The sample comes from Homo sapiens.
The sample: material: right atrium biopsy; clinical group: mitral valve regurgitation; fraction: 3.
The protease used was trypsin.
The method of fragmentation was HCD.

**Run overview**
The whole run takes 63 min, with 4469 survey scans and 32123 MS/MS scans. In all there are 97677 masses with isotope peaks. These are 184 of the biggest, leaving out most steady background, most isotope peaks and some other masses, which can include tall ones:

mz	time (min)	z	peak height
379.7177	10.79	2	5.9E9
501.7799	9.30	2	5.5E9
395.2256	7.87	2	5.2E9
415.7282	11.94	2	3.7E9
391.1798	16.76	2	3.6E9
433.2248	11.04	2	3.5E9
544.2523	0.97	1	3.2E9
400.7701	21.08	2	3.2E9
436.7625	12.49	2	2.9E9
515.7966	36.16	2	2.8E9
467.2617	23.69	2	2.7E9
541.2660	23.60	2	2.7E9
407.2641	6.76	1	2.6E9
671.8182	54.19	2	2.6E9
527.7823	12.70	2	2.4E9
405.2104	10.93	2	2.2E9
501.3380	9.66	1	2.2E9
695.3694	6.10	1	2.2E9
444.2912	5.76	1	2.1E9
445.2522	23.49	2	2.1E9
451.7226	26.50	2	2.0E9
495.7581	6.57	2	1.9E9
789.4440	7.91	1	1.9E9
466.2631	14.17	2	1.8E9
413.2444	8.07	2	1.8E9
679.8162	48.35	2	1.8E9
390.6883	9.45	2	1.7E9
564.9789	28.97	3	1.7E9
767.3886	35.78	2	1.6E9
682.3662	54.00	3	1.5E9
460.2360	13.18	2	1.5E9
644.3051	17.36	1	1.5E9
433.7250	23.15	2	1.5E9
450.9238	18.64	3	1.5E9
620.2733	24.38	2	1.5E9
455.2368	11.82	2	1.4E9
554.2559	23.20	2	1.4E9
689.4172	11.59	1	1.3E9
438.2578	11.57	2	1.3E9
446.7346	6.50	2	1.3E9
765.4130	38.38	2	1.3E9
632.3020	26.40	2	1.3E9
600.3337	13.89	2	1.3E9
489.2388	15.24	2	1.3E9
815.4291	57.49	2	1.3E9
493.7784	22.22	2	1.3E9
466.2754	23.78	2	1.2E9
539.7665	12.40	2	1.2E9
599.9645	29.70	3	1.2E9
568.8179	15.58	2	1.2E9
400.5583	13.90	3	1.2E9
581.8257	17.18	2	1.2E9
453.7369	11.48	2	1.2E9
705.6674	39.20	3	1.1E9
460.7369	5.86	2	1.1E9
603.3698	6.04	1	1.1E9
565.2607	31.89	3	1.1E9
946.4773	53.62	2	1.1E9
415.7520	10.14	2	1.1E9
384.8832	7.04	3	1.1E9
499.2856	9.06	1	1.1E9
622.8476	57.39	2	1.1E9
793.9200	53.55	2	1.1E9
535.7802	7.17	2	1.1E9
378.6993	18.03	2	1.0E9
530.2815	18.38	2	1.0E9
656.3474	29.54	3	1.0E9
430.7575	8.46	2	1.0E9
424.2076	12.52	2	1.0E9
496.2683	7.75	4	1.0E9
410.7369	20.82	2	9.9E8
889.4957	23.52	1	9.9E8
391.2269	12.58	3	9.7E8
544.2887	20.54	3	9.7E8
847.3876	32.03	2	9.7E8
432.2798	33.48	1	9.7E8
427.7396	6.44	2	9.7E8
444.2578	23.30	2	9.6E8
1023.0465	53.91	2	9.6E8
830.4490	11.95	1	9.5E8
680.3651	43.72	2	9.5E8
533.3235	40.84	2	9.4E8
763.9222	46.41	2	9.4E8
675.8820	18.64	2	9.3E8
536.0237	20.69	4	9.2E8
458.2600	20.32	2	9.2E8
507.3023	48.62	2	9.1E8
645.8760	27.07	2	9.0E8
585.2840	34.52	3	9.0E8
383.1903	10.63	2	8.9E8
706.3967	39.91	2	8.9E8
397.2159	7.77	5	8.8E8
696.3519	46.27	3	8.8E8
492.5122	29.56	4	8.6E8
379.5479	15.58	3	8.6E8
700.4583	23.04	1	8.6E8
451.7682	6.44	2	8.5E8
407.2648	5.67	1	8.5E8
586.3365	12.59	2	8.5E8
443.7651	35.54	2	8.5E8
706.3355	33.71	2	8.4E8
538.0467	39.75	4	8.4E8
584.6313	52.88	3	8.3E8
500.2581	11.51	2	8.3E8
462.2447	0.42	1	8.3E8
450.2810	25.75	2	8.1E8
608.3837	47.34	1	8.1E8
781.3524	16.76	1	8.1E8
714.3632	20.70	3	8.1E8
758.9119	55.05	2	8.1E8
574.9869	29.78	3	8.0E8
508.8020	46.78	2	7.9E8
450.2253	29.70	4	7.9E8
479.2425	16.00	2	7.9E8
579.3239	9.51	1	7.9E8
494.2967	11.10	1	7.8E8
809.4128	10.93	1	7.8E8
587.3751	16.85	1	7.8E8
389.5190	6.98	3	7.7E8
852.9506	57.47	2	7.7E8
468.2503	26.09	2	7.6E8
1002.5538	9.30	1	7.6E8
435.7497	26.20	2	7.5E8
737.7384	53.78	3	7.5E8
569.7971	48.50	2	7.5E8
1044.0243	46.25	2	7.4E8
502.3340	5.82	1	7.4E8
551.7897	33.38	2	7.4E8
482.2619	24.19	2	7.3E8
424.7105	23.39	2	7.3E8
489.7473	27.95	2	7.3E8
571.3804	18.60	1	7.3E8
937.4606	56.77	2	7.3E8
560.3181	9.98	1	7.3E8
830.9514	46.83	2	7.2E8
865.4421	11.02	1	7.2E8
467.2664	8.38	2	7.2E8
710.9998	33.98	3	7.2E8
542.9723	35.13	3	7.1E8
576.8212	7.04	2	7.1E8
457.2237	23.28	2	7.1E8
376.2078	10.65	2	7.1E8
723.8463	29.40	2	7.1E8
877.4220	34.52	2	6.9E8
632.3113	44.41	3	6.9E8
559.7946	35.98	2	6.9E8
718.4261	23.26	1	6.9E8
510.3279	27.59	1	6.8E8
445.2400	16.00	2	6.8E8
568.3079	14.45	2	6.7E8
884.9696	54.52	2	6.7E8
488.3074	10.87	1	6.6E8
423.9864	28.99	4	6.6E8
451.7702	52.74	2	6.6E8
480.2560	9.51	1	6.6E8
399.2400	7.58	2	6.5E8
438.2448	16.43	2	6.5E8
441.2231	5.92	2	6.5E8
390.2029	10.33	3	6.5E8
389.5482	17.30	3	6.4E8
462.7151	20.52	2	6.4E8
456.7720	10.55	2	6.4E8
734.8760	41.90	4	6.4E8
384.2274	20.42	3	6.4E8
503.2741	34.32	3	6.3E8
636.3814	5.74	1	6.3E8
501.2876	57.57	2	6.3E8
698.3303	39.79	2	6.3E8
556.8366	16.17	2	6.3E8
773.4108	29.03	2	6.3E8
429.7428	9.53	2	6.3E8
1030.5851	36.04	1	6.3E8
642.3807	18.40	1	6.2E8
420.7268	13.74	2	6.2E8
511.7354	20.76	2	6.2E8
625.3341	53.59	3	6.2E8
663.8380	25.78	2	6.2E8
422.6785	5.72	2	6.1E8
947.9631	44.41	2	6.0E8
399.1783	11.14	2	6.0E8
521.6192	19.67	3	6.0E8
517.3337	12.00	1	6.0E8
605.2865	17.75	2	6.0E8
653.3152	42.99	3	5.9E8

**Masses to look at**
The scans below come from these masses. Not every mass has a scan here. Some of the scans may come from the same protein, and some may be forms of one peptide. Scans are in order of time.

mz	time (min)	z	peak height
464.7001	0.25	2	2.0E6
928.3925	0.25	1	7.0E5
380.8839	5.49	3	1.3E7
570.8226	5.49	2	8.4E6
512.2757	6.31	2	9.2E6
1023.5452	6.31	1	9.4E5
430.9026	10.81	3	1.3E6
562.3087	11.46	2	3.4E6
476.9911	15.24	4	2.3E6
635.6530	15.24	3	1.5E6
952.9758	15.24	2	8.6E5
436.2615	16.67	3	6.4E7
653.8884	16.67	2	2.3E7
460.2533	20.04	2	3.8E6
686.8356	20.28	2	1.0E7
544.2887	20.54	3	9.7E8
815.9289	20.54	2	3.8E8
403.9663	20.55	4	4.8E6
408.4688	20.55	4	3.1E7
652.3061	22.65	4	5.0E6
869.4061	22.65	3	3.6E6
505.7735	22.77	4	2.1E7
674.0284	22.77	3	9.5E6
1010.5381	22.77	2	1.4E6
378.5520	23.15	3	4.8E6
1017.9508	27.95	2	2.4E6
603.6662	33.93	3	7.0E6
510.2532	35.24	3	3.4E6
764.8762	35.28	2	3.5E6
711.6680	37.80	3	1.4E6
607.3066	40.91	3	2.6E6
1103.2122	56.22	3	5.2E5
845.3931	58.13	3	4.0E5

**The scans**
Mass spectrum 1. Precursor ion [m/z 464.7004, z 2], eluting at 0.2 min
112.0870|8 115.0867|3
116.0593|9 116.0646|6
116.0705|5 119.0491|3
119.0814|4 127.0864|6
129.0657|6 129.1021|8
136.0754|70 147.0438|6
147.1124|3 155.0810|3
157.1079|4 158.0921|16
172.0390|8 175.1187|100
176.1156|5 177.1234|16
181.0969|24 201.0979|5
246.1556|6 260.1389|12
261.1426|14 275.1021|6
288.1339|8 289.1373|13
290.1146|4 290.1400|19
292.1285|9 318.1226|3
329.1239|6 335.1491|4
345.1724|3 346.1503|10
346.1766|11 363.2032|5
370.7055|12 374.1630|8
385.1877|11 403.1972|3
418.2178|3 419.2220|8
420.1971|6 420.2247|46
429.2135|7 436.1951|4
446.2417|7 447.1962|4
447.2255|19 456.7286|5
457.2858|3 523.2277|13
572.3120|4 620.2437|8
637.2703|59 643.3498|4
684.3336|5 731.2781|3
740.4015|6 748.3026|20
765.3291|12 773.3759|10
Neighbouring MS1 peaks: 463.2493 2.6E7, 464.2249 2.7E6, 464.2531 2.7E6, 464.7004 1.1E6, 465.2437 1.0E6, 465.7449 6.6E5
Proposed peptide: YQNSTC[Carbamidomethyl]R
Reliability: 0.99
Other contenders: none
Marked peaks:
112.0870 → imm(R-NH3)
136.0754 → imm(Y)
157.1079 → y1-H2O
158.0921 → y1-NH3
175.1187 → y1
275.1021 → b2-NH3
292.1285 → b2
318.1226 → y2-NH3
335.1491 → y2
374.1630 → y6-H2O^2
436.1951 → y3
523.2277 → y4
620.2437 → y5-NH3
637.2703 → y5
748.3026 → y6-NH3
765.3291 → y6

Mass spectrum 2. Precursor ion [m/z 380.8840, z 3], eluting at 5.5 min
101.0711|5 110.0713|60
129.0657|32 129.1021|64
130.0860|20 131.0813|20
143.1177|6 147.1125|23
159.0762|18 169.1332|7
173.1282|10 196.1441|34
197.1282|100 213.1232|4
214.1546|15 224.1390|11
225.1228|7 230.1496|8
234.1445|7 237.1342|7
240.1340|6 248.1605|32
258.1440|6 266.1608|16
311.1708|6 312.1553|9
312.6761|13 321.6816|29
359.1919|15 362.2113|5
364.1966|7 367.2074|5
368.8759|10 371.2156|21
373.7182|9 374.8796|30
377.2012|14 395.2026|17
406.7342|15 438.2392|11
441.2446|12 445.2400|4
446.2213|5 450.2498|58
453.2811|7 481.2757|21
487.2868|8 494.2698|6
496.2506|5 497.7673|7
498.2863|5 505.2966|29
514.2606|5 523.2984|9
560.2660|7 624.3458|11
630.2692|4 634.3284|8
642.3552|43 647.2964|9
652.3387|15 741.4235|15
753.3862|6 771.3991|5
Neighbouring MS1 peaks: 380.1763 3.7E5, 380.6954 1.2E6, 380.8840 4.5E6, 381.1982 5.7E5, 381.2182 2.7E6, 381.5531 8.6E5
Proposed peptide: QISAVHKETK
Reliability: 0.99
Other contenders: none
Marked peaks:
101.0711 → a1
110.0713 → imm(H)
129.1021 → y1-H2O
130.0860 → y1-NH3
131.0813 → int. SA-CO
147.1125 → y1
159.0762 → int. SA
214.1546 → a2
224.1390 → b2-H2O
225.1228 → b2-NH3
230.1496 → y2-H2O
237.1342 → int. VH
240.1340 → int. KE-H2O
248.1605 → y2
258.1440 → int. KE
266.1608 → int. HK
311.1708 → b3-H2O
312.1553 → b3-NH3
312.6761 → y5-H2O^2
321.6816 → y5^2
359.1919 → y3-H2O
362.2113 → y6-H2O^2
371.2156 → y6^2
373.7182 → b7-H2O^2
374.8796 → precursor-H2O^3
377.2012 → y3
395.2026 → int. HKE
406.7342 → y7^2
438.2392 → b8-H2O^2
441.2446 → y8-H2O^2
450.2498 → y8^2
481.2757 → b5-H2O
487.2868 → y4-H2O
494.2698 → int. VHKE
496.2506 → int. HKET
497.7673 → b9^2
505.2966 → y4
624.3458 → y5-H2O
642.3552 → y5
741.4235 → y6

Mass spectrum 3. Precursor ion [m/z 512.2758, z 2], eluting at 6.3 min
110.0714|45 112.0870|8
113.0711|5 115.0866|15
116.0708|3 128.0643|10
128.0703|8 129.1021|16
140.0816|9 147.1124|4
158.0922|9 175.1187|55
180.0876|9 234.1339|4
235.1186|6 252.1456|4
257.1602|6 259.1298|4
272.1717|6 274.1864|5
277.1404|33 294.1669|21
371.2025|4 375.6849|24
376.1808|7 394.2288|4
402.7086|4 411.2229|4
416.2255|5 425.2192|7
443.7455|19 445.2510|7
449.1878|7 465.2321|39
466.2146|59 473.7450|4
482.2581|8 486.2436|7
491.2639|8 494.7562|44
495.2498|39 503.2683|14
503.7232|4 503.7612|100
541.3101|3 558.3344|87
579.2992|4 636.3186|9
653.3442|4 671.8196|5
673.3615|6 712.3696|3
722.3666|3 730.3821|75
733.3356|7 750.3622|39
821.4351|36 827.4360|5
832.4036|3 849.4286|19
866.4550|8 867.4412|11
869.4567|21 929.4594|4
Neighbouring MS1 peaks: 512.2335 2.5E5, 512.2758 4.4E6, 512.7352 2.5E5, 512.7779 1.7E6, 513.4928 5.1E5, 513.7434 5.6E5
Proposed peptide: HRGDLGNVR
Reliability: 0.99
Other contenders: none
Marked peaks:
110.0714 → imm(H)
112.0870 → imm(R-NH3)
158.0922 → y1-NH3
175.1187 → y1
257.1602 → y2-NH3
274.1864 → y2
277.1404 → b2-NH3
294.1669 → b2
371.2025 → y3-NH3
375.6849 → b7^2
425.2192 → b8^2
443.7455 → y8^2
445.2510 → y4
449.1878 → b4-NH3
466.2146 → b4
503.2683 → precursor-H2O^2
503.7612 → precursor-NH3^2
541.3101 → y5-NH3
558.3344 → y5
579.2992 → b5
636.3186 → b6
673.3615 → y6
712.3696 → y7-H2O
722.3666 → a7
730.3821 → y7
733.3356 → b7-NH3
750.3622 → b7
821.4351 → a8
832.4036 → b8-NH3
849.4286 → b8
869.4567 → y8-NH3

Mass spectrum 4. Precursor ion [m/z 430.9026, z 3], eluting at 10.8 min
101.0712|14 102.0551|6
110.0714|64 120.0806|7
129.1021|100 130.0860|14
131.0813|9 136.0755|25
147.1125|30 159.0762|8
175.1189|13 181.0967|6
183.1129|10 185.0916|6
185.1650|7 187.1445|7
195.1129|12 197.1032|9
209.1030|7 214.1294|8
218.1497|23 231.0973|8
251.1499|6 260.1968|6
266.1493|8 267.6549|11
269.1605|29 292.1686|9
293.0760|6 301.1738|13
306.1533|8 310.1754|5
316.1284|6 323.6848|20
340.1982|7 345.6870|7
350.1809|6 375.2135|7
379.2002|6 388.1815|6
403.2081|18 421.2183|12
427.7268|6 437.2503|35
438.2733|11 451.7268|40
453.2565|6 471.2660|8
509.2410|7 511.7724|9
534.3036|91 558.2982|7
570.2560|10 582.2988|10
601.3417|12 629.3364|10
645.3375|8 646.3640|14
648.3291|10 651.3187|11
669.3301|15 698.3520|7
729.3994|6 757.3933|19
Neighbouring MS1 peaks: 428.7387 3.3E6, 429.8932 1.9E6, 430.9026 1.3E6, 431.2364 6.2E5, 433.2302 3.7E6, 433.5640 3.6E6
Proposed peptide: GRKESAQPPAHL
Reliability: 0.99
Other contenders: none
Marked peaks:
101.0712 → imm(Q)
102.0551 → imm(E)
110.0714 → imm(H)
197.1032 → b2-NH3
214.1294 → b2
251.1499 → y2-H2O
266.1493 → int. PPA
267.6549 → y5^2
269.1605 → y2
306.1533 → int. PAH
340.1982 → y3
379.2002 → b7^2
403.2081 → int. PPAH
427.7268 → b8^2
437.2503 → y4
453.2565 → b4-H2O
471.2660 → b4
511.7724 → b10^2
534.3036 → y5
558.2982 → b5
601.3417 → a6
629.3364 → b6
645.3375 → y6-NH3
729.3994 → a7
757.3933 → b7

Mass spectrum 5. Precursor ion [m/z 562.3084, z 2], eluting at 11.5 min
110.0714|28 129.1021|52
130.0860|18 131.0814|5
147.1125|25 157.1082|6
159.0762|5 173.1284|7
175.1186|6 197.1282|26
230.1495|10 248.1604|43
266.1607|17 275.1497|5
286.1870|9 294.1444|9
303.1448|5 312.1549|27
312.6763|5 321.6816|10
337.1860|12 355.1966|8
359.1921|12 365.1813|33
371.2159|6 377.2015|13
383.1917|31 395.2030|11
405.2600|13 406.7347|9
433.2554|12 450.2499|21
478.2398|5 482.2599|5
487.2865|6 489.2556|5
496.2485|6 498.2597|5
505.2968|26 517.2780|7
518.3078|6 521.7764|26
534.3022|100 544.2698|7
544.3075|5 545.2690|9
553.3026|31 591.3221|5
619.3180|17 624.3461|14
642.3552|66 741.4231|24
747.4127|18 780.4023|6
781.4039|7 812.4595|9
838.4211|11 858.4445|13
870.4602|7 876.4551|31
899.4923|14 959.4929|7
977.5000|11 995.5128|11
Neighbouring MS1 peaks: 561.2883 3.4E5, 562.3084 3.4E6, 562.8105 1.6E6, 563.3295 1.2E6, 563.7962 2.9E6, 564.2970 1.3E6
Compared with scan 2, this peptide measures about 17.03 Da lighter. Recurring here: that scan's y3, y4, y5, y5^2, y6, y6^2, y7^2 and y8^2. Moved by the same mass, divided by the ion's charge: that scan's b9^2 to 489.2556.
Proposed peptide: [Gln->pyro-Glu]-QISAVHKETK
Reliability: 0.99
Other contenders: none
Marked peaks:
110.0714 → imm(H)
129.1021 → y1-H2O
130.0860 → y1-NH3
131.0814 → int. SA-CO
147.1125 → y1
159.0762 → int. SA
197.1282 → a2
230.1495 → y2-H2O
248.1604 → y2
266.1607 → int. HK
294.1444 → b3-H2O
312.1549 → b3
312.6763 → y5-H2O^2
321.6816 → y5^2
355.1966 → a4
359.1921 → y3-H2O
365.1813 → b4-H2O
371.2159 → y6^2
377.2015 → y3
383.1917 → b4
395.2030 → int. HKE
406.7347 → y7^2
450.2499 → y8^2
482.2599 → b5
487.2865 → y4-H2O
489.2556 → b9^2
496.2485 → int. HKET
505.2968 → y4
553.3026 → precursor-H2O^2
591.3221 → a6
619.3180 → b6
624.3461 → y5-H2O
642.3552 → y5
741.4231 → y6
747.4127 → b7
812.4595 → y7
858.4445 → b8-H2O
876.4551 → b8
899.4923 → y8
959.4929 → b9-H2O
977.5000 → b9

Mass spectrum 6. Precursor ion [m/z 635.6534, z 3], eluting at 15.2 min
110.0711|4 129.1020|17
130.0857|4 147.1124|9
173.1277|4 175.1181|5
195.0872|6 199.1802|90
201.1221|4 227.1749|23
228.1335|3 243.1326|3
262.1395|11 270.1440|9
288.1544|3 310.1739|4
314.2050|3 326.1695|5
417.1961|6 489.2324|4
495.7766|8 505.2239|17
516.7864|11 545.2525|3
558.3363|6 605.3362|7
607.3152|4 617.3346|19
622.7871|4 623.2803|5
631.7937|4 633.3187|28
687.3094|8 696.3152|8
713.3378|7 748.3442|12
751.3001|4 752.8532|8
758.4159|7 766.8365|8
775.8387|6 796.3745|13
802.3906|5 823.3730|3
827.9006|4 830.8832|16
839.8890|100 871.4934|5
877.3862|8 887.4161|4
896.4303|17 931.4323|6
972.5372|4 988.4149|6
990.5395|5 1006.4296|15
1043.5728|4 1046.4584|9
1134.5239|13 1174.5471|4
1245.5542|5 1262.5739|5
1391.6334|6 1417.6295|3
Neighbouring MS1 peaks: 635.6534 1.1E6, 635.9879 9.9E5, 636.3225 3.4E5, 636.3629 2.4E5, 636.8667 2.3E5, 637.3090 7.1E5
Proposed peptide: IISSIEQKEEN[Deamidated]KGGEDK
Reliability: 0.99
Other contenders: none
Marked peaks:
129.1020 → y1-H2O
130.0857 → y1-NH3
147.1124 → y1
173.1277 → int. IS-CO
199.1802 → a2
201.1221 → int. IS
227.1749 → b2
243.1326 → int. IE
262.1395 → y2
270.1440 → int. ISS-H2O
288.1544 → int. ISS
314.2050 → b3
417.1961 → int. SSIE
505.2239 → y5
622.7871 → y11-H2O^2
623.2803 → y11-NH3^2
631.7937 → y11^2
633.3187 → y6
687.3094 → y12-H2O^2
696.3152 → y12^2
748.3442 → y7
752.8532 → y13^2
796.3745 → y14^2
830.8832 → y15-H2O^2
839.8890 → y15^2
877.3862 → y8
896.4303 → y16^2
988.4149 → y9-H2O
1006.4296 → y9
1134.5239 → y10
1245.5542 → y11-NH3
1262.5739 → y11
1391.6334 → y12

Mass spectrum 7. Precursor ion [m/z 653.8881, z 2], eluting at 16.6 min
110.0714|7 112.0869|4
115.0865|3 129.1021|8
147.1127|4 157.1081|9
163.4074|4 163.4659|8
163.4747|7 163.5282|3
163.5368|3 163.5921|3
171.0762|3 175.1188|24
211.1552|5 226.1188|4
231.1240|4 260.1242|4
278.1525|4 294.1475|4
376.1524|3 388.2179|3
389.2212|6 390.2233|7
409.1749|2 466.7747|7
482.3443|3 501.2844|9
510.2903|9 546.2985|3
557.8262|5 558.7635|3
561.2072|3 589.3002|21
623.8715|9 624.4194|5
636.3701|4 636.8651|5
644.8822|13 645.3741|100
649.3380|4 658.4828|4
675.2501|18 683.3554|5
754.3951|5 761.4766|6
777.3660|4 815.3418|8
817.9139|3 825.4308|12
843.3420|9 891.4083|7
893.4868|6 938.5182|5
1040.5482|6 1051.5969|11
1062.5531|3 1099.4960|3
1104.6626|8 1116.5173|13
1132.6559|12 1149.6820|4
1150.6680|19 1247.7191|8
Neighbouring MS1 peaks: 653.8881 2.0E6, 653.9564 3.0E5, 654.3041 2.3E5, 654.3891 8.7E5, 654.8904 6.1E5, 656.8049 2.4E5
Proposed peptide: RVLIAAHGNSLR
Reliability: 0.99
Other contenders: none
Marked peaks:
110.0714 → imm(H)
112.0869 → imm(R-NH3)
157.1081 → y1-H2O
175.1188 → y1
466.7747 → b9^2
482.3443 → b4
501.2844 → b10-H2O^2
510.2903 → b10^2
546.2985 → y5
557.8262 → b11-H2O^2
624.4194 → b6
644.8822 → precursor-H2O^2
645.3741 → precursor-NH3^2
683.3554 → y6
754.3951 → y7
761.4766 → b7
825.4308 → y8
938.5182 → y9
1051.5969 → y10
1104.6626 → a11
1132.6559 → b11
1150.6680 → y11

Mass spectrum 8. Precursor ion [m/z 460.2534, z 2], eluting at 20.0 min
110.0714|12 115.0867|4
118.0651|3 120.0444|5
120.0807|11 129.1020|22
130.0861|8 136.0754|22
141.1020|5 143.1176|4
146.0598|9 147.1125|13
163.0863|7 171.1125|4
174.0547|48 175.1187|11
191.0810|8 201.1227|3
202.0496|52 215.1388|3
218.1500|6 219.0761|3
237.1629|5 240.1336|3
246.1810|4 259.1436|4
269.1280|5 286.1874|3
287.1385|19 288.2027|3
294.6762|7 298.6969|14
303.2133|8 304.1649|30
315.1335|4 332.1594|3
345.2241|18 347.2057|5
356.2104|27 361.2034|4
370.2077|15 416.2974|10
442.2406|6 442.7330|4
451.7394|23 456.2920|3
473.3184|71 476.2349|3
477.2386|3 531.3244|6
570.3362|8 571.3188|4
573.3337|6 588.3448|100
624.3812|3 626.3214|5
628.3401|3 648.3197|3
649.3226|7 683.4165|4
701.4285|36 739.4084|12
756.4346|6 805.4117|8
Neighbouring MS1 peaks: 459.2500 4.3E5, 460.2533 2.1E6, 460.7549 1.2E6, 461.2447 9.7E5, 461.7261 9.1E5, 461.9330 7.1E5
Proposed peptide: IAM[Oxidation]DGLRK
Reliability: 0.75
Other contenders: none
Marked peaks:
129.1020 → y1-H2O
130.0861 → y1-NH3
147.1125 → y1
237.1629 → y4^2
286.1874 → y2-NH3
294.6762 → y5^2
303.2133 → y2
304.1649 → a3
332.1594 → b3
416.2974 → y3
442.2406 → int. DGLR
451.7394 → precursor-NH3^2
456.2920 → y4-NH3
473.3184 → y4
570.3362 → y5-H2O
571.3188 → y5-NH3
588.3448 → y5

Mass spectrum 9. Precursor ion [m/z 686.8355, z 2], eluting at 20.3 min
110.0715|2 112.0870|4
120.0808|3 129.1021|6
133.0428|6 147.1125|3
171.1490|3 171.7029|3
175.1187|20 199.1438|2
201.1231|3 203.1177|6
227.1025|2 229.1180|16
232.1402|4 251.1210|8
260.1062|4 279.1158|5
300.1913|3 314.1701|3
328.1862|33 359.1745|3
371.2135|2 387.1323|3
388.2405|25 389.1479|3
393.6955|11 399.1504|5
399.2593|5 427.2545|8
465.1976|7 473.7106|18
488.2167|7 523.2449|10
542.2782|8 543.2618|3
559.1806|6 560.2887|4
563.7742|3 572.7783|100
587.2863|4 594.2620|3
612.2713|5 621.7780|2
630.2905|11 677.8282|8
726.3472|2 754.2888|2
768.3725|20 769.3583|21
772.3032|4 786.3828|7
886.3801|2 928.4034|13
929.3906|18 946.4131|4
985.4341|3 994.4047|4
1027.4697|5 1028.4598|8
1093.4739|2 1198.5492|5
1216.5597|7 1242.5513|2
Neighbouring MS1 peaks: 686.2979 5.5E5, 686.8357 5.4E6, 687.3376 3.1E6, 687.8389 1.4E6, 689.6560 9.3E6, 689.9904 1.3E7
Proposed peptide: IDVVC[Carbamidomethyl]PEGDGRR
Reliability: 0.99
Other contenders: none
Marked peaks:
112.0870 → imm(R-NH3)
133.0428 → imm(C(cam))
171.1490 → int. VV-CO
175.1187 → y1
199.1438 → int. VV
201.1231 → a2
227.1025 → int. PE
229.1180 → b2
260.1062 → int. VC[Carbamidomethyl]
300.1913 → a3
314.1701 → int. DVV
328.1862 → b3
359.1745 → int. VVC[Carbamidomethyl]
371.2135 → y3-NH3
387.1323 → int. C[Carbamidomethyl]PE
388.2405 → y3
393.6955 → y7^2
399.1504 → int. PEGD
399.2593 → a4
427.2545 → b4
465.1976 → y8-NH3^2
473.7106 → y8^2
523.2449 → y9^2
542.2782 → y5-H2O
543.2618 → y5-NH3
560.2887 → y5
563.7742 → y10-H2O^2
572.7783 → y10^2
587.2863 → b5
612.2713 → int. PEGDGR
621.7780 → y11-NH3^2
630.2905 → y11^2
677.8282 → precursor-H2O^2
768.3725 → y7-H2O
769.3583 → y7-NH3
786.3828 → y7
928.4034 → y8-H2O
929.3906 → y8-NH3
946.4131 → y8
985.4341 → b9
1027.4697 → y9-H2O
1028.4598 → y9-NH3
1198.5492 → b11
1242.5513 → y11-NH3

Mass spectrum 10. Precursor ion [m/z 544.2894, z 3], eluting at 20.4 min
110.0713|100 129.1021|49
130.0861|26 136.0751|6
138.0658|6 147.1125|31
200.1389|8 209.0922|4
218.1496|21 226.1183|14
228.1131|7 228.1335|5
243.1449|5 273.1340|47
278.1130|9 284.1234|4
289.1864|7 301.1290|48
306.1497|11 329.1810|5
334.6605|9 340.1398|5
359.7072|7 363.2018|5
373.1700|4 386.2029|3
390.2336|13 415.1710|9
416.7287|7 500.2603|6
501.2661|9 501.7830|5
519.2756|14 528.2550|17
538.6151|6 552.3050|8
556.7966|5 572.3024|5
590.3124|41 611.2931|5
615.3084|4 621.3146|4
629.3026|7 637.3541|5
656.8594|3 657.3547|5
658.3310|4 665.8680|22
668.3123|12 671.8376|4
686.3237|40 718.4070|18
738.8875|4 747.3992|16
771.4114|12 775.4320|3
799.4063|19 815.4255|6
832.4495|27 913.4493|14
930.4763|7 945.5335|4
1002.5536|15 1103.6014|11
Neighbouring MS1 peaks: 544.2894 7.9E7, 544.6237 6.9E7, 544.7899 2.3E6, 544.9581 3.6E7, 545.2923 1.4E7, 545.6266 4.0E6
Proposed peptide: HYGGLTGLNKAETAAK
Reliability: 0.99
Other contenders: none
Marked peaks:
110.0713 → imm(H)
129.1021 → y1-H2O
130.0861 → y1-NH3
136.0751 → imm(Y)
147.1125 → y1
200.1389 → y2-H2O
218.1496 → y2
228.1335 → int. LN
243.1449 → int. NK
273.1340 → a2
278.1130 → int. YGG
289.1864 → y3
301.1290 → b2
306.1497 → b6-H2O^2
329.1810 → int. KAE
334.6605 → b7-H2O^2
340.1398 → b3-H2O
359.7072 → y7^2
373.1700 → int. AETA
386.2029 → int. TGLN
390.2336 → y4
415.1710 → b4
416.7287 → y8^2
500.2603 → a5
501.2661 → y5-H2O
501.7830 → y10^2
519.2756 → y5
528.2550 → b5
538.6151 → precursor-NH3^3
552.3050 → y11^2
556.7966 → b11^2
572.3024 → y6-H2O
590.3124 → y6
611.2931 → b6-H2O
621.3146 → b12^2
629.3026 → b6
637.3541 → y13^2
656.8594 → y14-H2O^2
657.3547 → y14-NH3^2
658.3310 → a7
665.8680 → y14^2
668.3123 → b7-H2O
671.8376 → b13^2
686.3237 → b7
718.4070 → y7
738.8875 → y15-NH3^2
747.3992 → y15^2
771.4114 → a8
799.4063 → b8
815.4255 → y8-NH3
832.4495 → y8
913.4493 → b9
945.5335 → y9
1002.5536 → y10
1103.6014 → y11

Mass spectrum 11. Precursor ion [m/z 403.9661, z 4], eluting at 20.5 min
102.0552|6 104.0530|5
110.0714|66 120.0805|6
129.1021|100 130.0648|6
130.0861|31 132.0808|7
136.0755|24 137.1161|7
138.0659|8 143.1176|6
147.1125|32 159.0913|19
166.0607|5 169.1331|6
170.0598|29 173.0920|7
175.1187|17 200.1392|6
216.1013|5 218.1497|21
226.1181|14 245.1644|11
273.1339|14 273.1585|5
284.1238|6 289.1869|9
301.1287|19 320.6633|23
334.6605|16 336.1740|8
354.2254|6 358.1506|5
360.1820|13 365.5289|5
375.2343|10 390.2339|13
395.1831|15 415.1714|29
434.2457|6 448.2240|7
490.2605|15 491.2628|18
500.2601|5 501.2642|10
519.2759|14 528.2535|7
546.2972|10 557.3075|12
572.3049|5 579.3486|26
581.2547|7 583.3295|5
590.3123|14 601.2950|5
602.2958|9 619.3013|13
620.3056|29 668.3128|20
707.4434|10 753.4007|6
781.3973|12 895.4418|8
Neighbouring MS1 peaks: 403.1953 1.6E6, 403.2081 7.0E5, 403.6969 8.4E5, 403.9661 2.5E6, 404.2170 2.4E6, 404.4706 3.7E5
Compared with scan 10, this peptide measures about 18.01 Da lighter. Recurring here: that scan's b4, b5, y1, y2, y3, y4, y5 and y6. Moved by the same mass: that scan's b7 to 668.3128, b8 to 781.3973, b9 to 895.4418.
Proposed peptide: HYGGLT[Dehydrated]GLNKAETAAK
Reliability: 0.85
Other contenders: none
Marked peaks:
102.0552 → imm(E)
110.0714 → imm(H)
129.1021 → y1-H2O
130.0861 → y1-NH3
136.0755 → imm(Y)
147.1125 → y1
173.0920 → int. TA
200.1392 → y2-H2O
218.1497 → y2
273.1339 → a2
289.1869 → y3
301.1287 → b2
334.6605 → b7^2
358.1506 → b3
365.5289 → b11^3
390.2339 → y4
415.1714 → b4
448.2240 → b9^2
500.2601 → a5
501.2642 → y5-H2O
519.2759 → y5
528.2535 → b5
572.3049 → y6-H2O
590.3123 → y6
668.3128 → b7
753.4007 → a8
781.3973 → b8
895.4418 → b9

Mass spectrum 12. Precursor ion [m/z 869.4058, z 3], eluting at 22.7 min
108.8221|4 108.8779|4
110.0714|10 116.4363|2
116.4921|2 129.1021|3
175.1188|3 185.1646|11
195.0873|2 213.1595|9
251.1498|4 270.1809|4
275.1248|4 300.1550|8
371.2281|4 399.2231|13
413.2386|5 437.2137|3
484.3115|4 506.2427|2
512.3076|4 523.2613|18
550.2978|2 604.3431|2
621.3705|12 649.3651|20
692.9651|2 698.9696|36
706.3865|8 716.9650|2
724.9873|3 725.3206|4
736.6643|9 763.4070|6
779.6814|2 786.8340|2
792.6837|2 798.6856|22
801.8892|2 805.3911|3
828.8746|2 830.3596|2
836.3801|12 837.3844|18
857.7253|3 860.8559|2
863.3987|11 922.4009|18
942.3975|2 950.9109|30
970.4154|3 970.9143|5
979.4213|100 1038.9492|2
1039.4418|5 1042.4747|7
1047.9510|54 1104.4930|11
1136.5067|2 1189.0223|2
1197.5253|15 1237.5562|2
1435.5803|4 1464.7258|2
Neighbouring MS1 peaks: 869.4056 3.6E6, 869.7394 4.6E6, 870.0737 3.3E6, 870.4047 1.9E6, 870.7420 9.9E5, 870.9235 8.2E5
Proposed peptide: VLGQ[Deamidated]LHGGPSSC[Carbamidomethyl]SATGTNRSDQYGR
Reliability: 0.99
Other contenders: none
Marked peaks:
110.0714 → imm(H)
175.1188 → y1
185.1646 → a2
195.0873 → int. HG
213.1595 → b2
251.1498 → int. LH
270.1809 → b3
300.1550 → int. LGQ[Deamidated]
371.2281 → a4
399.2231 → b4
413.2386 → int. LGQ[Deamidated]L
437.2137 → int. GQ[Deamidated]LH
484.3115 → a5
512.3076 → b5
523.2613 → y4
621.3705 → a6
649.3651 → b6
706.3865 → b7
725.3206 → y6
763.4070 → b8
779.6814 → y22^3
798.6856 → y23^3
830.3596 → y15^2
836.3801 → y24^3
863.3987 → b18^2
922.4009 → y17^2
942.3975 → y18-NH3^2
950.9109 → y18^2
970.4154 → y19-H2O^2
970.9143 → y19-NH3^2
979.4213 → y19^2
1038.9492 → y20-H2O^2
1039.4418 → y20-NH3^2
1042.4747 → b21^2
1047.9510 → y20^2
1104.4930 → y21^2
1136.5067 → y10-NH3
1189.0223 → y23-NH3^2
1197.5253 → y23^2
1237.5562 → y11-NH3

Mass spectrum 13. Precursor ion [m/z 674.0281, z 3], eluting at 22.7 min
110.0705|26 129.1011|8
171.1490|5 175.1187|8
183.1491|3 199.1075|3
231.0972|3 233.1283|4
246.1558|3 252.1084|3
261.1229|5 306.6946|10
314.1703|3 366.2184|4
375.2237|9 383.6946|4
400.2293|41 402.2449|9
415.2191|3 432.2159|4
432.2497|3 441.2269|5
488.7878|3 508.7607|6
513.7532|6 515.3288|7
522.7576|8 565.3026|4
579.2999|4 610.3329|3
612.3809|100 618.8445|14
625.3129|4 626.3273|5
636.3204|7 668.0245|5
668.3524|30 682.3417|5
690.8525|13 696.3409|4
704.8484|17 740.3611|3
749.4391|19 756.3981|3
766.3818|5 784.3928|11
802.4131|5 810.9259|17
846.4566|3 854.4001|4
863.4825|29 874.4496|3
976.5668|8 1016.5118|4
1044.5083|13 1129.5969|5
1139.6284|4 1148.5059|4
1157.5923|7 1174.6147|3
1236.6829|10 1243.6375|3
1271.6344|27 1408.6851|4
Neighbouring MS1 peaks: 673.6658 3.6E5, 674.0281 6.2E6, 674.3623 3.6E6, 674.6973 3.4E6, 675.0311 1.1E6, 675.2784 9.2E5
Proposed peptide: RKDPEGTPYINHPIGVAR
Reliability: 0.99
Other contenders: none
Marked peaks:
110.0705 → imm(H)
175.1187 → y1
199.1075 → int. TP
233.1283 → int. PY-CO
246.1558 → y2
252.1084 → int. NH
261.1229 → int. PY
306.6946 → y6^2
375.2237 → y7^2
383.6946 → b7-H2O^2
400.2293 → b3
402.2449 → y4
432.2497 → y8^2
441.2269 → b8^2
488.7878 → y9^2
513.7532 → b9-H2O^2
515.3288 → y5
522.7576 → b9^2
579.2999 → b10^2
610.3329 → y11-NH3^2
612.3809 → y6
618.8445 → y11^2
626.3273 → b5
636.3204 → b11^2
668.0245 → precursor-H2O^3
668.3524 → precursor-NH3^3
696.3409 → b12-NH3^2
704.8484 → b12^2
749.4391 → y7
756.3981 → a7
766.3818 → b7-H2O
784.3928 → b7
802.4131 → y15-NH3^2
810.9259 → y15^2
846.4566 → y8-NH3
863.4825 → y8
976.5668 → y9
1016.5118 → a9
1044.5083 → b9
1129.5969 → a10
1139.6284 → y10
1157.5923 → b10
1236.6829 → y11
1243.6375 → a11
1271.6344 → b11
1408.6851 → b12

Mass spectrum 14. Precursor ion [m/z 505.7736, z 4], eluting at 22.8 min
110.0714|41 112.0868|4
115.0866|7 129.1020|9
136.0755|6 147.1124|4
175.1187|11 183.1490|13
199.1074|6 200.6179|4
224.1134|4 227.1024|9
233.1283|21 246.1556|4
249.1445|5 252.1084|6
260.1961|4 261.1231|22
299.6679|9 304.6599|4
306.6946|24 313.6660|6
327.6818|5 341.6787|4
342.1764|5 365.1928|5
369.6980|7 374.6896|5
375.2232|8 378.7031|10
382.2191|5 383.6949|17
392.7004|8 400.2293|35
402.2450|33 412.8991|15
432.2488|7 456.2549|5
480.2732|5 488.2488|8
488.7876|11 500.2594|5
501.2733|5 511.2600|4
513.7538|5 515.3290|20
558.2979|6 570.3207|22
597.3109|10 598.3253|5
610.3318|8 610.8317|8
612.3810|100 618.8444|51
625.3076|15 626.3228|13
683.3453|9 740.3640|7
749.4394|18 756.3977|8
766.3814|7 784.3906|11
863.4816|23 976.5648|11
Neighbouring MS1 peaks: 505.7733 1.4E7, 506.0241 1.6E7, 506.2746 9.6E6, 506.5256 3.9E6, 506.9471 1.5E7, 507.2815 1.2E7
The same neutral mass as scan 13, at another charge and at about the same time. The peaks in common include scan 13's y6^2, y7, y7^2, y8, y8^2, y9, y9^2 and y11^2.
Proposed peptide: RKDPEGTPYINHPIGVAR
Reliability: 0.99
Other contenders: none
Marked peaks:
110.0714 → imm(H)
112.0868 → imm(R-NH3)
136.0755 → imm(Y)
175.1187 → y1
199.1074 → int. TP
200.6179 → b3^2
224.1134 → int. NH-CO
227.1024 → int. PE
233.1283 → int. PY-CO
246.1556 → y2
249.1445 → b4^2
252.1084 → int. NH
261.1231 → int. PY
304.6599 → b5-H2O^2
306.6946 → y6^2
313.6660 → b5^2
342.1764 → b6^2
365.1928 → int. INH
375.2232 → y7^2
382.2191 → b3-H2O
383.6949 → b7-H2O^2
392.7004 → b7^2
400.2293 → b3
402.2450 → y4
412.8991 → y11^3
432.2488 → y8^2
480.2732 → y9-NH3^2
488.2488 → int. PYIN
488.7876 → y9^2
501.2733 → precursor-H2O^4
513.7538 → b9-H2O^2
515.3290 → y5
570.3207 → y10^2
598.3253 → a5
610.3318 → y11-NH3^2
610.8317 → y11-NH3^2 isotope
612.3810 → y6
618.8444 → y11^2
625.3076 → int. PYINH
626.3228 → b5
683.3453 → b6
749.4394 → y7
756.3977 → a7
766.3814 → b7-H2O
784.3906 → b7
863.4816 → y8
976.5648 → y9

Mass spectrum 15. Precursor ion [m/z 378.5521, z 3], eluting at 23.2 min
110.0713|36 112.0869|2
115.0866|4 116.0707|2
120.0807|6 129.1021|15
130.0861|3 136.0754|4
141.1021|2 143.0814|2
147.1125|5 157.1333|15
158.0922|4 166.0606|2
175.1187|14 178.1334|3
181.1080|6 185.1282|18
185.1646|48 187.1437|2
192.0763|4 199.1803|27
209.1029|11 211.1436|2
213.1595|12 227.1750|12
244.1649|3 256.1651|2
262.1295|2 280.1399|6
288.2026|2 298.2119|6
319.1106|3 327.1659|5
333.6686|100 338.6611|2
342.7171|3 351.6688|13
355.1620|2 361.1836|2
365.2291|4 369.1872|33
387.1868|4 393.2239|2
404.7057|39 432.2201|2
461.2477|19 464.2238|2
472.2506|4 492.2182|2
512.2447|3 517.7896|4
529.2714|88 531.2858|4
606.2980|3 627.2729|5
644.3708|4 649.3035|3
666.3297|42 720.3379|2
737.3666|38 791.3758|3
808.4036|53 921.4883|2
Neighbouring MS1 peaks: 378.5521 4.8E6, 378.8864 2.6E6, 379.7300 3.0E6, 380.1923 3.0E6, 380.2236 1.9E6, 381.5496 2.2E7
Proposed peptide: VLIAAHGN[Ammonia-loss]SLR
Reliability: 0.70
Other contenders: none
Marked peaks:
110.0713 → imm(H)
112.0869 → imm(R-NH3)
115.0866 → int. AA-CO
143.0814 → int. AA
157.1333 → int. IA-CO
158.0922 → y1-NH3
175.1187 → y1
181.1080 → int. AH-CO
185.1282 → int. IA
185.1646 → a2
199.1803 → int. LI-CO
209.1029 → int. AH
213.1595 → b2
227.1750 → int. LI
256.1651 → int. IAA
280.1399 → int. AAH
288.2026 → y2
298.2119 → int. LIA
333.6686 → y6^2
355.1620 → int. GN[Ammonia-loss]SL
369.1872 → y7^2
393.2239 → int. IAAH
404.7057 → y8^2
461.2477 → y9^2
472.2506 → y4
512.2447 → y5-NH3
517.7896 → y10^2
529.2714 → y5
649.3035 → y6-NH3
666.3297 → y6
720.3379 → y7-NH3
737.3666 → y7
791.3758 → y8-NH3
808.4036 → y8
921.4883 → y9

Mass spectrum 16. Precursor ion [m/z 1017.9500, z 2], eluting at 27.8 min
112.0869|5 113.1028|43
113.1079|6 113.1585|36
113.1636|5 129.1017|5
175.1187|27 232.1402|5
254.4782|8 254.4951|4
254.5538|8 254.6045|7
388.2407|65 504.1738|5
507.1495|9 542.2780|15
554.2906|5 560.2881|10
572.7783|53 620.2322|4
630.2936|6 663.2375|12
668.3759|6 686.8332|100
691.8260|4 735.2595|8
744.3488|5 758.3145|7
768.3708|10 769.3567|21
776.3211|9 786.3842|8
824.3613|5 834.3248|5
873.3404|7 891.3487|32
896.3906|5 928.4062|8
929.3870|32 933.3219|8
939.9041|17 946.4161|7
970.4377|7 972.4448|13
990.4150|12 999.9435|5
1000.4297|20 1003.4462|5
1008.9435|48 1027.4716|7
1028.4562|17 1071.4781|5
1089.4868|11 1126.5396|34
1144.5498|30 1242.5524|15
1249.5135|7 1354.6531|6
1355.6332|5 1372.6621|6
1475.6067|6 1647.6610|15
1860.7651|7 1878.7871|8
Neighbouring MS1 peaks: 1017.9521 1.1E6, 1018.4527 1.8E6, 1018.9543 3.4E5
Relative to scan 9, this peptide measures about 662.23 Da heavier. Shared peaks include that scan's y1, y3, y5, y7, y8, y10^2 and y11^2. Shifted by that mass: that scan's b2 to 891.3487 (b9 here), b3 to 990.4150 (b10 here), b4 to 1089.4868 (b11 here), b5 to 1249.5135 (b12 here), b9 to 1647.6610 (b16 here).
Proposed peptide: GVSGSC[Carbamidomethyl]N[Deamidated]IDVVC[Carbamidomethyl]PEGDGRR
Reliability: 0.99
Other contenders: none
Marked peaks:
112.0869 → imm(R-NH3)
129.1017 → a2
175.1187 → y1
388.2407 → y3
504.1738 → int. C[Carbamidomethyl]N[Deamidated]ID
542.2780 → y5-H2O
560.2881 → y5
572.7783 → y10^2
630.2936 → y11^2
663.2375 → b7
686.8332 → y12^2
744.3488 → y13^2
758.3145 → b8-H2O
768.3708 → y7-H2O
769.3567 → y7-NH3
776.3211 → b8
786.3842 → y7
824.3613 → y14^2
873.3404 → b9-H2O
891.3487 → b9
896.3906 → y16^2
928.4062 → y8-H2O
929.3870 → y8-NH3
939.9041 → y17^2
946.4161 → y8
990.4150 → b10
1008.9435 → precursor-H2O^2
1027.4716 → y9-H2O
1028.4562 → y9-NH3
1071.4781 → b11-H2O
1089.4868 → b11
1126.5396 → y10-H2O
1144.5498 → y10
1242.5524 → y11-NH3
1249.5135 → b12
1354.6531 → y12-H2O
1355.6332 → y12-NH3
1372.6621 → y12
1475.6067 → b14
1647.6610 → b16
1860.7651 → b18
1878.7871 → y17

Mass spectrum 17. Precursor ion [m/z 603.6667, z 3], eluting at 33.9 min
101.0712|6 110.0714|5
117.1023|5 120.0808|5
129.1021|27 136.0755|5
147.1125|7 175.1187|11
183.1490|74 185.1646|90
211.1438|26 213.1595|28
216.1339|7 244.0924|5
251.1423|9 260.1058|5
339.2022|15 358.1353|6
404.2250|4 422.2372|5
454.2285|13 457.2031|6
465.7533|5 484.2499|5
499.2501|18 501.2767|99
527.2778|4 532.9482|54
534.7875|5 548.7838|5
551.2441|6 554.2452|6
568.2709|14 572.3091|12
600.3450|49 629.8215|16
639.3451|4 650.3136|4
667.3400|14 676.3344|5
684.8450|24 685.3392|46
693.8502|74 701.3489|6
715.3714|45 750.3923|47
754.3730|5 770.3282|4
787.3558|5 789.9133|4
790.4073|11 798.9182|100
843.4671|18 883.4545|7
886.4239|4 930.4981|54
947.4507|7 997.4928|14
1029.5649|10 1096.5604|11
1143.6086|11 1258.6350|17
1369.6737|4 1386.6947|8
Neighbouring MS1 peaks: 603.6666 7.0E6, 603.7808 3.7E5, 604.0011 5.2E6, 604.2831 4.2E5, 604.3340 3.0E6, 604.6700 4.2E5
Proposed peptide: VLPIQDNVSKDVPQTR
Reliability: 0.99
Other contenders: none
Marked peaks:
101.0712 → imm(Q)
175.1187 → y1
183.1490 → int. LP-CO
185.1646 → a2
211.1438 → int. LP
213.1595 → b2
216.1339 → int. SK
244.0924 → int. QD
251.1423 → y4^2
339.2022 → int. PIQ
358.1353 → int. QDN
404.2250 → y3
422.2372 → y7^2
454.2285 → int. PIQD
457.2031 → int. QDNV
465.7533 → y8^2
484.2499 → y4-NH3
501.2767 → y4
532.9482 → y14^3
568.2709 → int. PIQDN
572.3091 → y10^2
600.3450 → y5
629.8215 → y11^2
667.3400 → int. PIQDNV
684.8450 → y12-H2O^2
685.3392 → y12-NH3^2
693.8502 → y12^2
715.3714 → y6
750.3923 → y13^2
789.9133 → y14-H2O^2
790.4073 → y14-NH3^2
798.9182 → y14^2
843.4671 → y7
930.4981 → y8
1029.5649 → y9
1143.6086 → y10
1258.6350 → y11
1369.6737 → y12-NH3
1386.6947 → y12

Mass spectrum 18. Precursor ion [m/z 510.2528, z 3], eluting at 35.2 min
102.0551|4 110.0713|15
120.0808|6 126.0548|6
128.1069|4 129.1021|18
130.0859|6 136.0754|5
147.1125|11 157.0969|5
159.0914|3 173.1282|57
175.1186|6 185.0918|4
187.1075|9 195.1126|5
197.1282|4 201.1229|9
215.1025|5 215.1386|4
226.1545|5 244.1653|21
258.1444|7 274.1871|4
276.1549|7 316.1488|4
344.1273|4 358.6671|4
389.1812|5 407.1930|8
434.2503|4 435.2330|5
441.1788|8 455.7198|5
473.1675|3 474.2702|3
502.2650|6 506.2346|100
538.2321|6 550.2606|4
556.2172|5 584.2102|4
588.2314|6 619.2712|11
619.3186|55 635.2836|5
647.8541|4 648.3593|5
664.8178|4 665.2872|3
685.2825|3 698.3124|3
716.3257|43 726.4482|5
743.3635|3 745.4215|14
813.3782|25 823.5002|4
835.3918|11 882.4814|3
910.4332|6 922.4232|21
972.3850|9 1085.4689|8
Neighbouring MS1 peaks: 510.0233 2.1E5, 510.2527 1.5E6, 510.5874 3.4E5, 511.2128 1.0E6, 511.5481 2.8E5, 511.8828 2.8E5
Proposed peptide: RSFDIPPPPMDEK
Reliability: 0.99
Other contenders: none
Marked peaks:
102.0551 → imm(E)
120.0808 → imm(F)
129.1021 → y1-H2O
130.0859 → y1-NH3
147.1125 → y1
195.1126 → int. PP
258.1444 → y2-H2O
276.1549 → y2
344.1273 → int. PMD
358.6671 → y6^2
407.1930 → y7^2
441.1788 → int. PPMD
455.7198 → y8^2
473.1675 → int. PMDE
506.2346 → b4
538.2321 → int. PPPMD
619.2712 → y5
619.3186 → b5
635.2836 → int. PPPPMD
698.3124 → y6-H2O
716.3257 → y6
813.3782 → y7
910.4332 → y8

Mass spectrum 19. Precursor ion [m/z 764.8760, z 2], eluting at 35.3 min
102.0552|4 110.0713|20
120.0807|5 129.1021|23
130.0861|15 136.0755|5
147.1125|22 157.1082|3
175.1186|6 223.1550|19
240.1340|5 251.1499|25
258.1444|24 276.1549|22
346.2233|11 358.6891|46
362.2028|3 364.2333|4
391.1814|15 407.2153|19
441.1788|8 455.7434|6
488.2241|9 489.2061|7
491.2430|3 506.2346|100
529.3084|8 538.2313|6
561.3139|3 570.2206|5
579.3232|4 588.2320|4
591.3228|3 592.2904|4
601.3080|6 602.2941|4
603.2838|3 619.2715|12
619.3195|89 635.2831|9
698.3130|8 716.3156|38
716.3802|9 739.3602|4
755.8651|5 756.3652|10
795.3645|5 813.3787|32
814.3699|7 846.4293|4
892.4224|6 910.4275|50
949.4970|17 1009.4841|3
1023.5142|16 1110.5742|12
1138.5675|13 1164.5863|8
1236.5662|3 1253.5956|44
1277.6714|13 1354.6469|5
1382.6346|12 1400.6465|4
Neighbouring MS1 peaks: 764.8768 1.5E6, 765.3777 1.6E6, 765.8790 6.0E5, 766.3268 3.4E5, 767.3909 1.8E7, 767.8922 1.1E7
Same neutral mass as scan 18, in a different charge state and at about the same time. Recurring here: that scan's b4, b5, y1, y2, y5, y7 and y8.
Proposed peptide: RSFDIPPPPMDEK
Reliability: 0.99
Other contenders: none
Marked peaks:
102.0552 → imm(E)
120.0807 → imm(F)
129.1021 → y1-H2O
130.0861 → y1-NH3
147.1125 → y1
258.1444 → y2-H2O
276.1549 → y2
358.6891 → b6^2
391.1814 → y3
407.2153 → b7^2
441.1788 → int. PPMD
455.7434 → b8^2
488.2241 → b4-H2O
489.2061 → b4-NH3
506.2346 → b4
538.2313 → int. PPPMD
570.2206 → int. PPMDE
591.3228 → a5
601.3080 → b5-H2O
602.2941 → b5-NH3
619.2715 → y5
619.3195 → b5
635.2831 → int. PPPPMD
698.3130 → y6-H2O
755.8651 → precursor-H2O^2
756.3652 → precursor-NH3^2
795.3645 → y7-H2O
813.3787 → y7
892.4224 → y8-H2O
910.4275 → y8
1023.5142 → y9
1110.5742 → a10
1138.5675 → b10
1236.5662 → b11-NH3
1253.5956 → b11
1354.6469 → a12
1382.6346 → b12

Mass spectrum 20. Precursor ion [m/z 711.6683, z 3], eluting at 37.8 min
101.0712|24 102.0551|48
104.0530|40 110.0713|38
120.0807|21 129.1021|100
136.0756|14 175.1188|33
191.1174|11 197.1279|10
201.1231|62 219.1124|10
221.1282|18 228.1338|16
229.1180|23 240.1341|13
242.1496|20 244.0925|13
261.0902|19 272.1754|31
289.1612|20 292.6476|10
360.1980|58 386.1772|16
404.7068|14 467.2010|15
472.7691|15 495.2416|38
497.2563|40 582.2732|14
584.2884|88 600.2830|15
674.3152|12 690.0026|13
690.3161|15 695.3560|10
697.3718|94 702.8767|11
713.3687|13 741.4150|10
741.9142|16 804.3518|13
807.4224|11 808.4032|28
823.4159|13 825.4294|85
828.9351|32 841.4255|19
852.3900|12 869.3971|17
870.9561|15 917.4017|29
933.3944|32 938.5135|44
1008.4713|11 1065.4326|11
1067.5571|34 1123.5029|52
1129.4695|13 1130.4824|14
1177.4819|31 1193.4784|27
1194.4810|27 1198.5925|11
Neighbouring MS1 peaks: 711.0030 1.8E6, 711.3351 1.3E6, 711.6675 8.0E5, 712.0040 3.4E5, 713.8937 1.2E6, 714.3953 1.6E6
Proposed peptide: unknown

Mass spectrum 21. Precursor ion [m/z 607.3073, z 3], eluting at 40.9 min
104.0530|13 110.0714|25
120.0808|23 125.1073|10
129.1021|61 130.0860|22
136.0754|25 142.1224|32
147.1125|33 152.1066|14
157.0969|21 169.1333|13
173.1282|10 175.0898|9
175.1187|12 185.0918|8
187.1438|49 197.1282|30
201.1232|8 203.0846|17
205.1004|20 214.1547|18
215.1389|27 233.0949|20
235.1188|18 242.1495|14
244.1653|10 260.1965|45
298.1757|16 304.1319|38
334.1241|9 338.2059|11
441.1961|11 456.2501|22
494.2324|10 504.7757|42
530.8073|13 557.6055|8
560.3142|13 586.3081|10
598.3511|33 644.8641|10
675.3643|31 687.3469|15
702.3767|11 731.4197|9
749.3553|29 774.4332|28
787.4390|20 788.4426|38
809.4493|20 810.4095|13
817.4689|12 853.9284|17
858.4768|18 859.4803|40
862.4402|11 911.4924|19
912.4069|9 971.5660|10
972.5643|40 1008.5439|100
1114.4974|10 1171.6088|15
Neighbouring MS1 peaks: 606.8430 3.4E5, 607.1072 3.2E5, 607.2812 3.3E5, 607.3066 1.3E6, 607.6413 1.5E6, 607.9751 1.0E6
Proposed peptide: LTTMAMYPHVTQADLK
Reliability: 0.99
Other contenders: none
Marked peaks:
104.0530 → imm(M)
110.0714 → imm(H)
129.1021 → y1-H2O
130.0860 → y1-NH3
136.0754 → imm(Y)
147.1125 → y1
173.1282 → int. VT-CO
175.0898 → int. MA-CO
187.1438 → a2
197.1282 → b2-H2O
201.1232 → int. VT
203.0846 → int. MA
205.1004 → int. TM-CO
215.1389 → b2
233.0949 → int. TM
235.1188 → int. PH
260.1965 → y2
298.1757 → b3-H2O
304.1319 → int. TMA
334.1241 → int. MAM
456.2501 → y8^2
504.7757 → y9^2
586.3081 → y10^2
675.3643 → y6
687.3469 → y12^2
774.4332 → y7
911.4924 → y8
1008.5439 → y9
1171.6088 → y10
Apparently also in the isolation window: QLLAGGIAGAVSR, charge 2, m/z 606.86; its peaks: y1 175.1187, b2 242.1495, y6 560.3142, y9 787.4390, y10 858.4768, y11 971.5660

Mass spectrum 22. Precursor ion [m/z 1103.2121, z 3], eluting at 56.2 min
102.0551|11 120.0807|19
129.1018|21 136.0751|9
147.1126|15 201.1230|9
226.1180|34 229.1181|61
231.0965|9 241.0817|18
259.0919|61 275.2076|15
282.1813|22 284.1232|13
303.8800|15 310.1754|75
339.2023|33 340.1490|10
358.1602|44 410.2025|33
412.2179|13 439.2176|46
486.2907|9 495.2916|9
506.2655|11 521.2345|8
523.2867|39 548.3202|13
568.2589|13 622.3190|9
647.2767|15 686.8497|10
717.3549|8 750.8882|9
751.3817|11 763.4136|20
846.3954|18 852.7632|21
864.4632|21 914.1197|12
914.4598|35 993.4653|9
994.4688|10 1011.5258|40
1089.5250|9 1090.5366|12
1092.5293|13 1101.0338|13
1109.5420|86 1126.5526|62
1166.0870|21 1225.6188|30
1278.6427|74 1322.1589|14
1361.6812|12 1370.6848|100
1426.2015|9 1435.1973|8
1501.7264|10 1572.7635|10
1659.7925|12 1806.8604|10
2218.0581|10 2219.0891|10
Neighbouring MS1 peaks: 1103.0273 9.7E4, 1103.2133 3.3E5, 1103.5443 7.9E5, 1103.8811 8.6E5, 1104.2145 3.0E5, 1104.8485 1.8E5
Proposed peptide: [Gln->pyro-Glu]-QVVEEPSPQLPADKFSAEFVDFTSQC[Carbamidomethyl]LKK
Reliability: 0.99
Other contenders: none
Marked peaks:
102.0551 → imm(E)
120.0807 → imm(F)
129.1018 → y1-H2O
147.1126 → y1
201.1230 → int. VE-CO
226.1180 → int. PQ
229.1181 → int. VE
231.0965 → int. EE-CO
241.0817 → int. EE-H2O
259.0919 → int. EE
275.2076 → y2
282.1813 → a3
284.1232 → int. PAD
310.1754 → b3
339.2023 → int. PQL
340.1490 → int. VEE-H2O
358.1602 → int. VEE
410.2025 → int. PSPQ
412.2179 → int. PADK
439.2176 → b4
506.2655 → y8^2
523.2867 → int. PSPQL
548.3202 → y4
568.2589 → b5
622.3190 → int. PQLPAD
686.8497 → y11^2
751.3817 → b14^2
763.4136 → y6
864.4632 → y7
1011.5258 → y8
1090.5366 → b10
1101.0338 → y19-NH3^2
1109.5420 → y19^2
1126.5526 → y9
1166.0870 → y20^2
1225.6188 → y10
1278.6427 → y22^2
1322.1589 → y23^2
1361.6812 → y24-H2O^2
1370.6848 → y24^2
1426.2015 → y25-H2O^2
1435.1973 → y25^2
1501.7264 → b14
1572.7635 → y13
1659.7925 → y14
1806.8604 → b17
2218.0581 → y19

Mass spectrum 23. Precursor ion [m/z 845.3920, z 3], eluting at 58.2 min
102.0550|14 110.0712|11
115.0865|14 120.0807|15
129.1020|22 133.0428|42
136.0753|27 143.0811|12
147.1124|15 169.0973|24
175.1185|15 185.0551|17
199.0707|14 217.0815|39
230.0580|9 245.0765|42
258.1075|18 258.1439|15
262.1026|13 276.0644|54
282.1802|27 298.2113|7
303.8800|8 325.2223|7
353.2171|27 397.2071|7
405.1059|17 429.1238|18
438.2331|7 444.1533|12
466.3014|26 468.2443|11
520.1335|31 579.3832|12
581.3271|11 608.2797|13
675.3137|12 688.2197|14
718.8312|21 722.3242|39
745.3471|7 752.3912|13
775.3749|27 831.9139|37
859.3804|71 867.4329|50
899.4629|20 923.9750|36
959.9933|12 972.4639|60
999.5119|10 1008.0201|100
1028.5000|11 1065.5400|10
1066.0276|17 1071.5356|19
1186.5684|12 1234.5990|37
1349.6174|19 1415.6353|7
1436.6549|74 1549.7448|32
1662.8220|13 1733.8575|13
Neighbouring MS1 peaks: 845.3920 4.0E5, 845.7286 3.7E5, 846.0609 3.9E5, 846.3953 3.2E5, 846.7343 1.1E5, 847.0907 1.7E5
Proposed peptide: N[Deamidated]EC[Carbamidomethyl]DPALALLSDYVLHNSNTMR
Reliability: 0.95
Other contenders: none
Marked peaks:
102.0550 → imm(E)
110.0712 → imm(H)
133.0428 → imm(C(cam))
136.0753 → imm(Y)
169.0973 → int. PA
175.1185 → y1
217.0815 → a2
245.0765 → b2
276.0644 → int. C[Carbamidomethyl]D
282.1802 → int. PAL
298.2113 → int. LAL
353.2171 → int. PALA
397.2071 → int. DPAL
405.1059 → b3
444.1533 → int. C[Carbamidomethyl]DPA
466.3014 → int. PALAL
520.1335 → b4
579.3832 → int. PALALL
608.2797 → y5
675.3137 → y11^2
688.2197 → b6
718.8312 → y12^2
722.3242 → y6
775.3749 → y13^2
831.9139 → y14^2
859.3804 → y7
867.4329 → y15^2
923.9750 → y16^2
972.4639 → y8
999.5119 → y18-NH3^2
1008.0201 → y18^2
1065.5400 → y19^2
1071.5356 → y9
1234.5990 → y10
1349.6174 → y11
1436.6549 → y12
1549.7448 → y13
1662.8220 → y14
1733.8575 → y15

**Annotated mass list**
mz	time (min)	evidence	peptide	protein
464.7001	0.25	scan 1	YQNSTC[Carbamidomethyl]R	Protease 1 (P15636) of Achromobacter lyticus, a contaminant
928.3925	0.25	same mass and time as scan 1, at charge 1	YQNSTC[Carbamidomethyl]R	Protease 1 (P15636) of Achromobacter lyticus, a contaminant
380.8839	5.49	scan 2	QISAVHKETK	CCDC93
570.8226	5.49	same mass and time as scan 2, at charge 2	QISAVHKETK	CCDC93
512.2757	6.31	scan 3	HRGDLGNVR	CCS
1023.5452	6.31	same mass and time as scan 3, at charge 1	HRGDLGNVR	CCS
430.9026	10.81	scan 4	GRKESAQPPAHL	CCS
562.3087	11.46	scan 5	[Gln->pyro-Glu]-QISAVHKETK	CCDC93
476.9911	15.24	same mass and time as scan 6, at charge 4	IISSIEQKEEN[Deamidated]KGGEDK	YWHAE
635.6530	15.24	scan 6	IISSIEQKEEN[Deamidated]KGGEDK	YWHAE
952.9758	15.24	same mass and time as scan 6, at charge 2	IISSIEQKEEN[Deamidated]KGGEDK	YWHAE
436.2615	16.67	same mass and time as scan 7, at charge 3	RVLIAAHGNSLR	PGAM2 (or a close relative)
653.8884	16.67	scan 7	RVLIAAHGNSLR	PGAM2 (or a close relative)
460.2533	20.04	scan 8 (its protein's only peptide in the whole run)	IAM[Oxidation]DGLRK (uncertain)	DNAH7, if the peptide is right (rests on one peptide)
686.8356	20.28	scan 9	IDVVC[Carbamidomethyl]PEGDGRR	Protease 1 (P15636) of Achromobacter lyticus, a contaminant
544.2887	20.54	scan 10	HYGGLTGLNKAETAAK	PGAM2 (or a close relative)
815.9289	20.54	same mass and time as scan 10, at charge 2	HYGGLTGLNKAETAAK	PGAM2 (or a close relative)
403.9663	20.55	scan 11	HYGGLT[Dehydrated]GLNKAETAAK	PGAM2 (or a close relative)
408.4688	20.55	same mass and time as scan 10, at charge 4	HYGGLTGLNKAETAAK	PGAM2 (or a close relative)
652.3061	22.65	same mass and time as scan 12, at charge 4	VLGQ[Deamidated]LHGGPSSC[Carbamidomethyl]SATGTNRSDQYGR	Protease 1 (P15636) of Achromobacter lyticus, a contaminant
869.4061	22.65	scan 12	VLGQ[Deamidated]LHGGPSSC[Carbamidomethyl]SATGTNRSDQYGR	Protease 1 (P15636) of Achromobacter lyticus, a contaminant
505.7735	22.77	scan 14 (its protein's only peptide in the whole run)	RKDPEGTPYINHPIGVAR	HDDC3 (rests on one peptide)
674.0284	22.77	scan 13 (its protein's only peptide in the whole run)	RKDPEGTPYINHPIGVAR	HDDC3 (rests on one peptide)
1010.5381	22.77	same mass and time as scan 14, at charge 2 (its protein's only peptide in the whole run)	RKDPEGTPYINHPIGVAR	HDDC3 (rests on one peptide)
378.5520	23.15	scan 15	VLIAAHGN[Ammonia-loss]SLR (uncertain)	PGAM2 (or a close relative), if the peptide is right
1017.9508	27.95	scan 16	GVSGSC[Carbamidomethyl]N[Deamidated]IDVVC[Carbamidomethyl]PEGDGRR	Protease 1 (P15636) of Achromobacter lyticus, a contaminant
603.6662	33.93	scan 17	VLPIQDNVSKDVPQTR	FAM114A2
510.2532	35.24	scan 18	RSFDIPPPPMDEK	PGAM2
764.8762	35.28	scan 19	RSFDIPPPPMDEK	PGAM2
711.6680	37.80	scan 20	unknown	-
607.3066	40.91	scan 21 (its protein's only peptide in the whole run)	LTTMAMYPHVTQADLK	RHOT1 (rests on one peptide)
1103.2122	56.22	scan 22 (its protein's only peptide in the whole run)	[Gln->pyro-Glu]-QVVEEPSPQLPADKFSAEFVDFTSQC[Carbamidomethyl]LKK	MAP2K6 (rests on one peptide)
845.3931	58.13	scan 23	N[Deamidated]EC[Carbamidomethyl]DPALALLSDYVLHNSNTMR	PSMD2

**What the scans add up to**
- Scans 1, 9, 12 and 16: 4 peptides of Protease 1 (P15636, Achromobacter lyticus), a common contaminant. These scans cover residues 206-224, 280-286 and 410-434 of its 653 residues.
- Scans 3 and 4: 2 peptides of Copper chaperone for superoxide dismutase (CCS, O14618). These scans cover residues 164-172 and 263-274 of its 274 residues.
- Scans 7, 10, 11, 18 and 19: 3 peptides of Phosphoglycerate mutase 2 (PGAM2, P15259). These scans cover residues 91-106, 117-129 and 180-191 of its 253 residues. 2 of the peptides could also come from a close relative. Scan 15 may belong here too.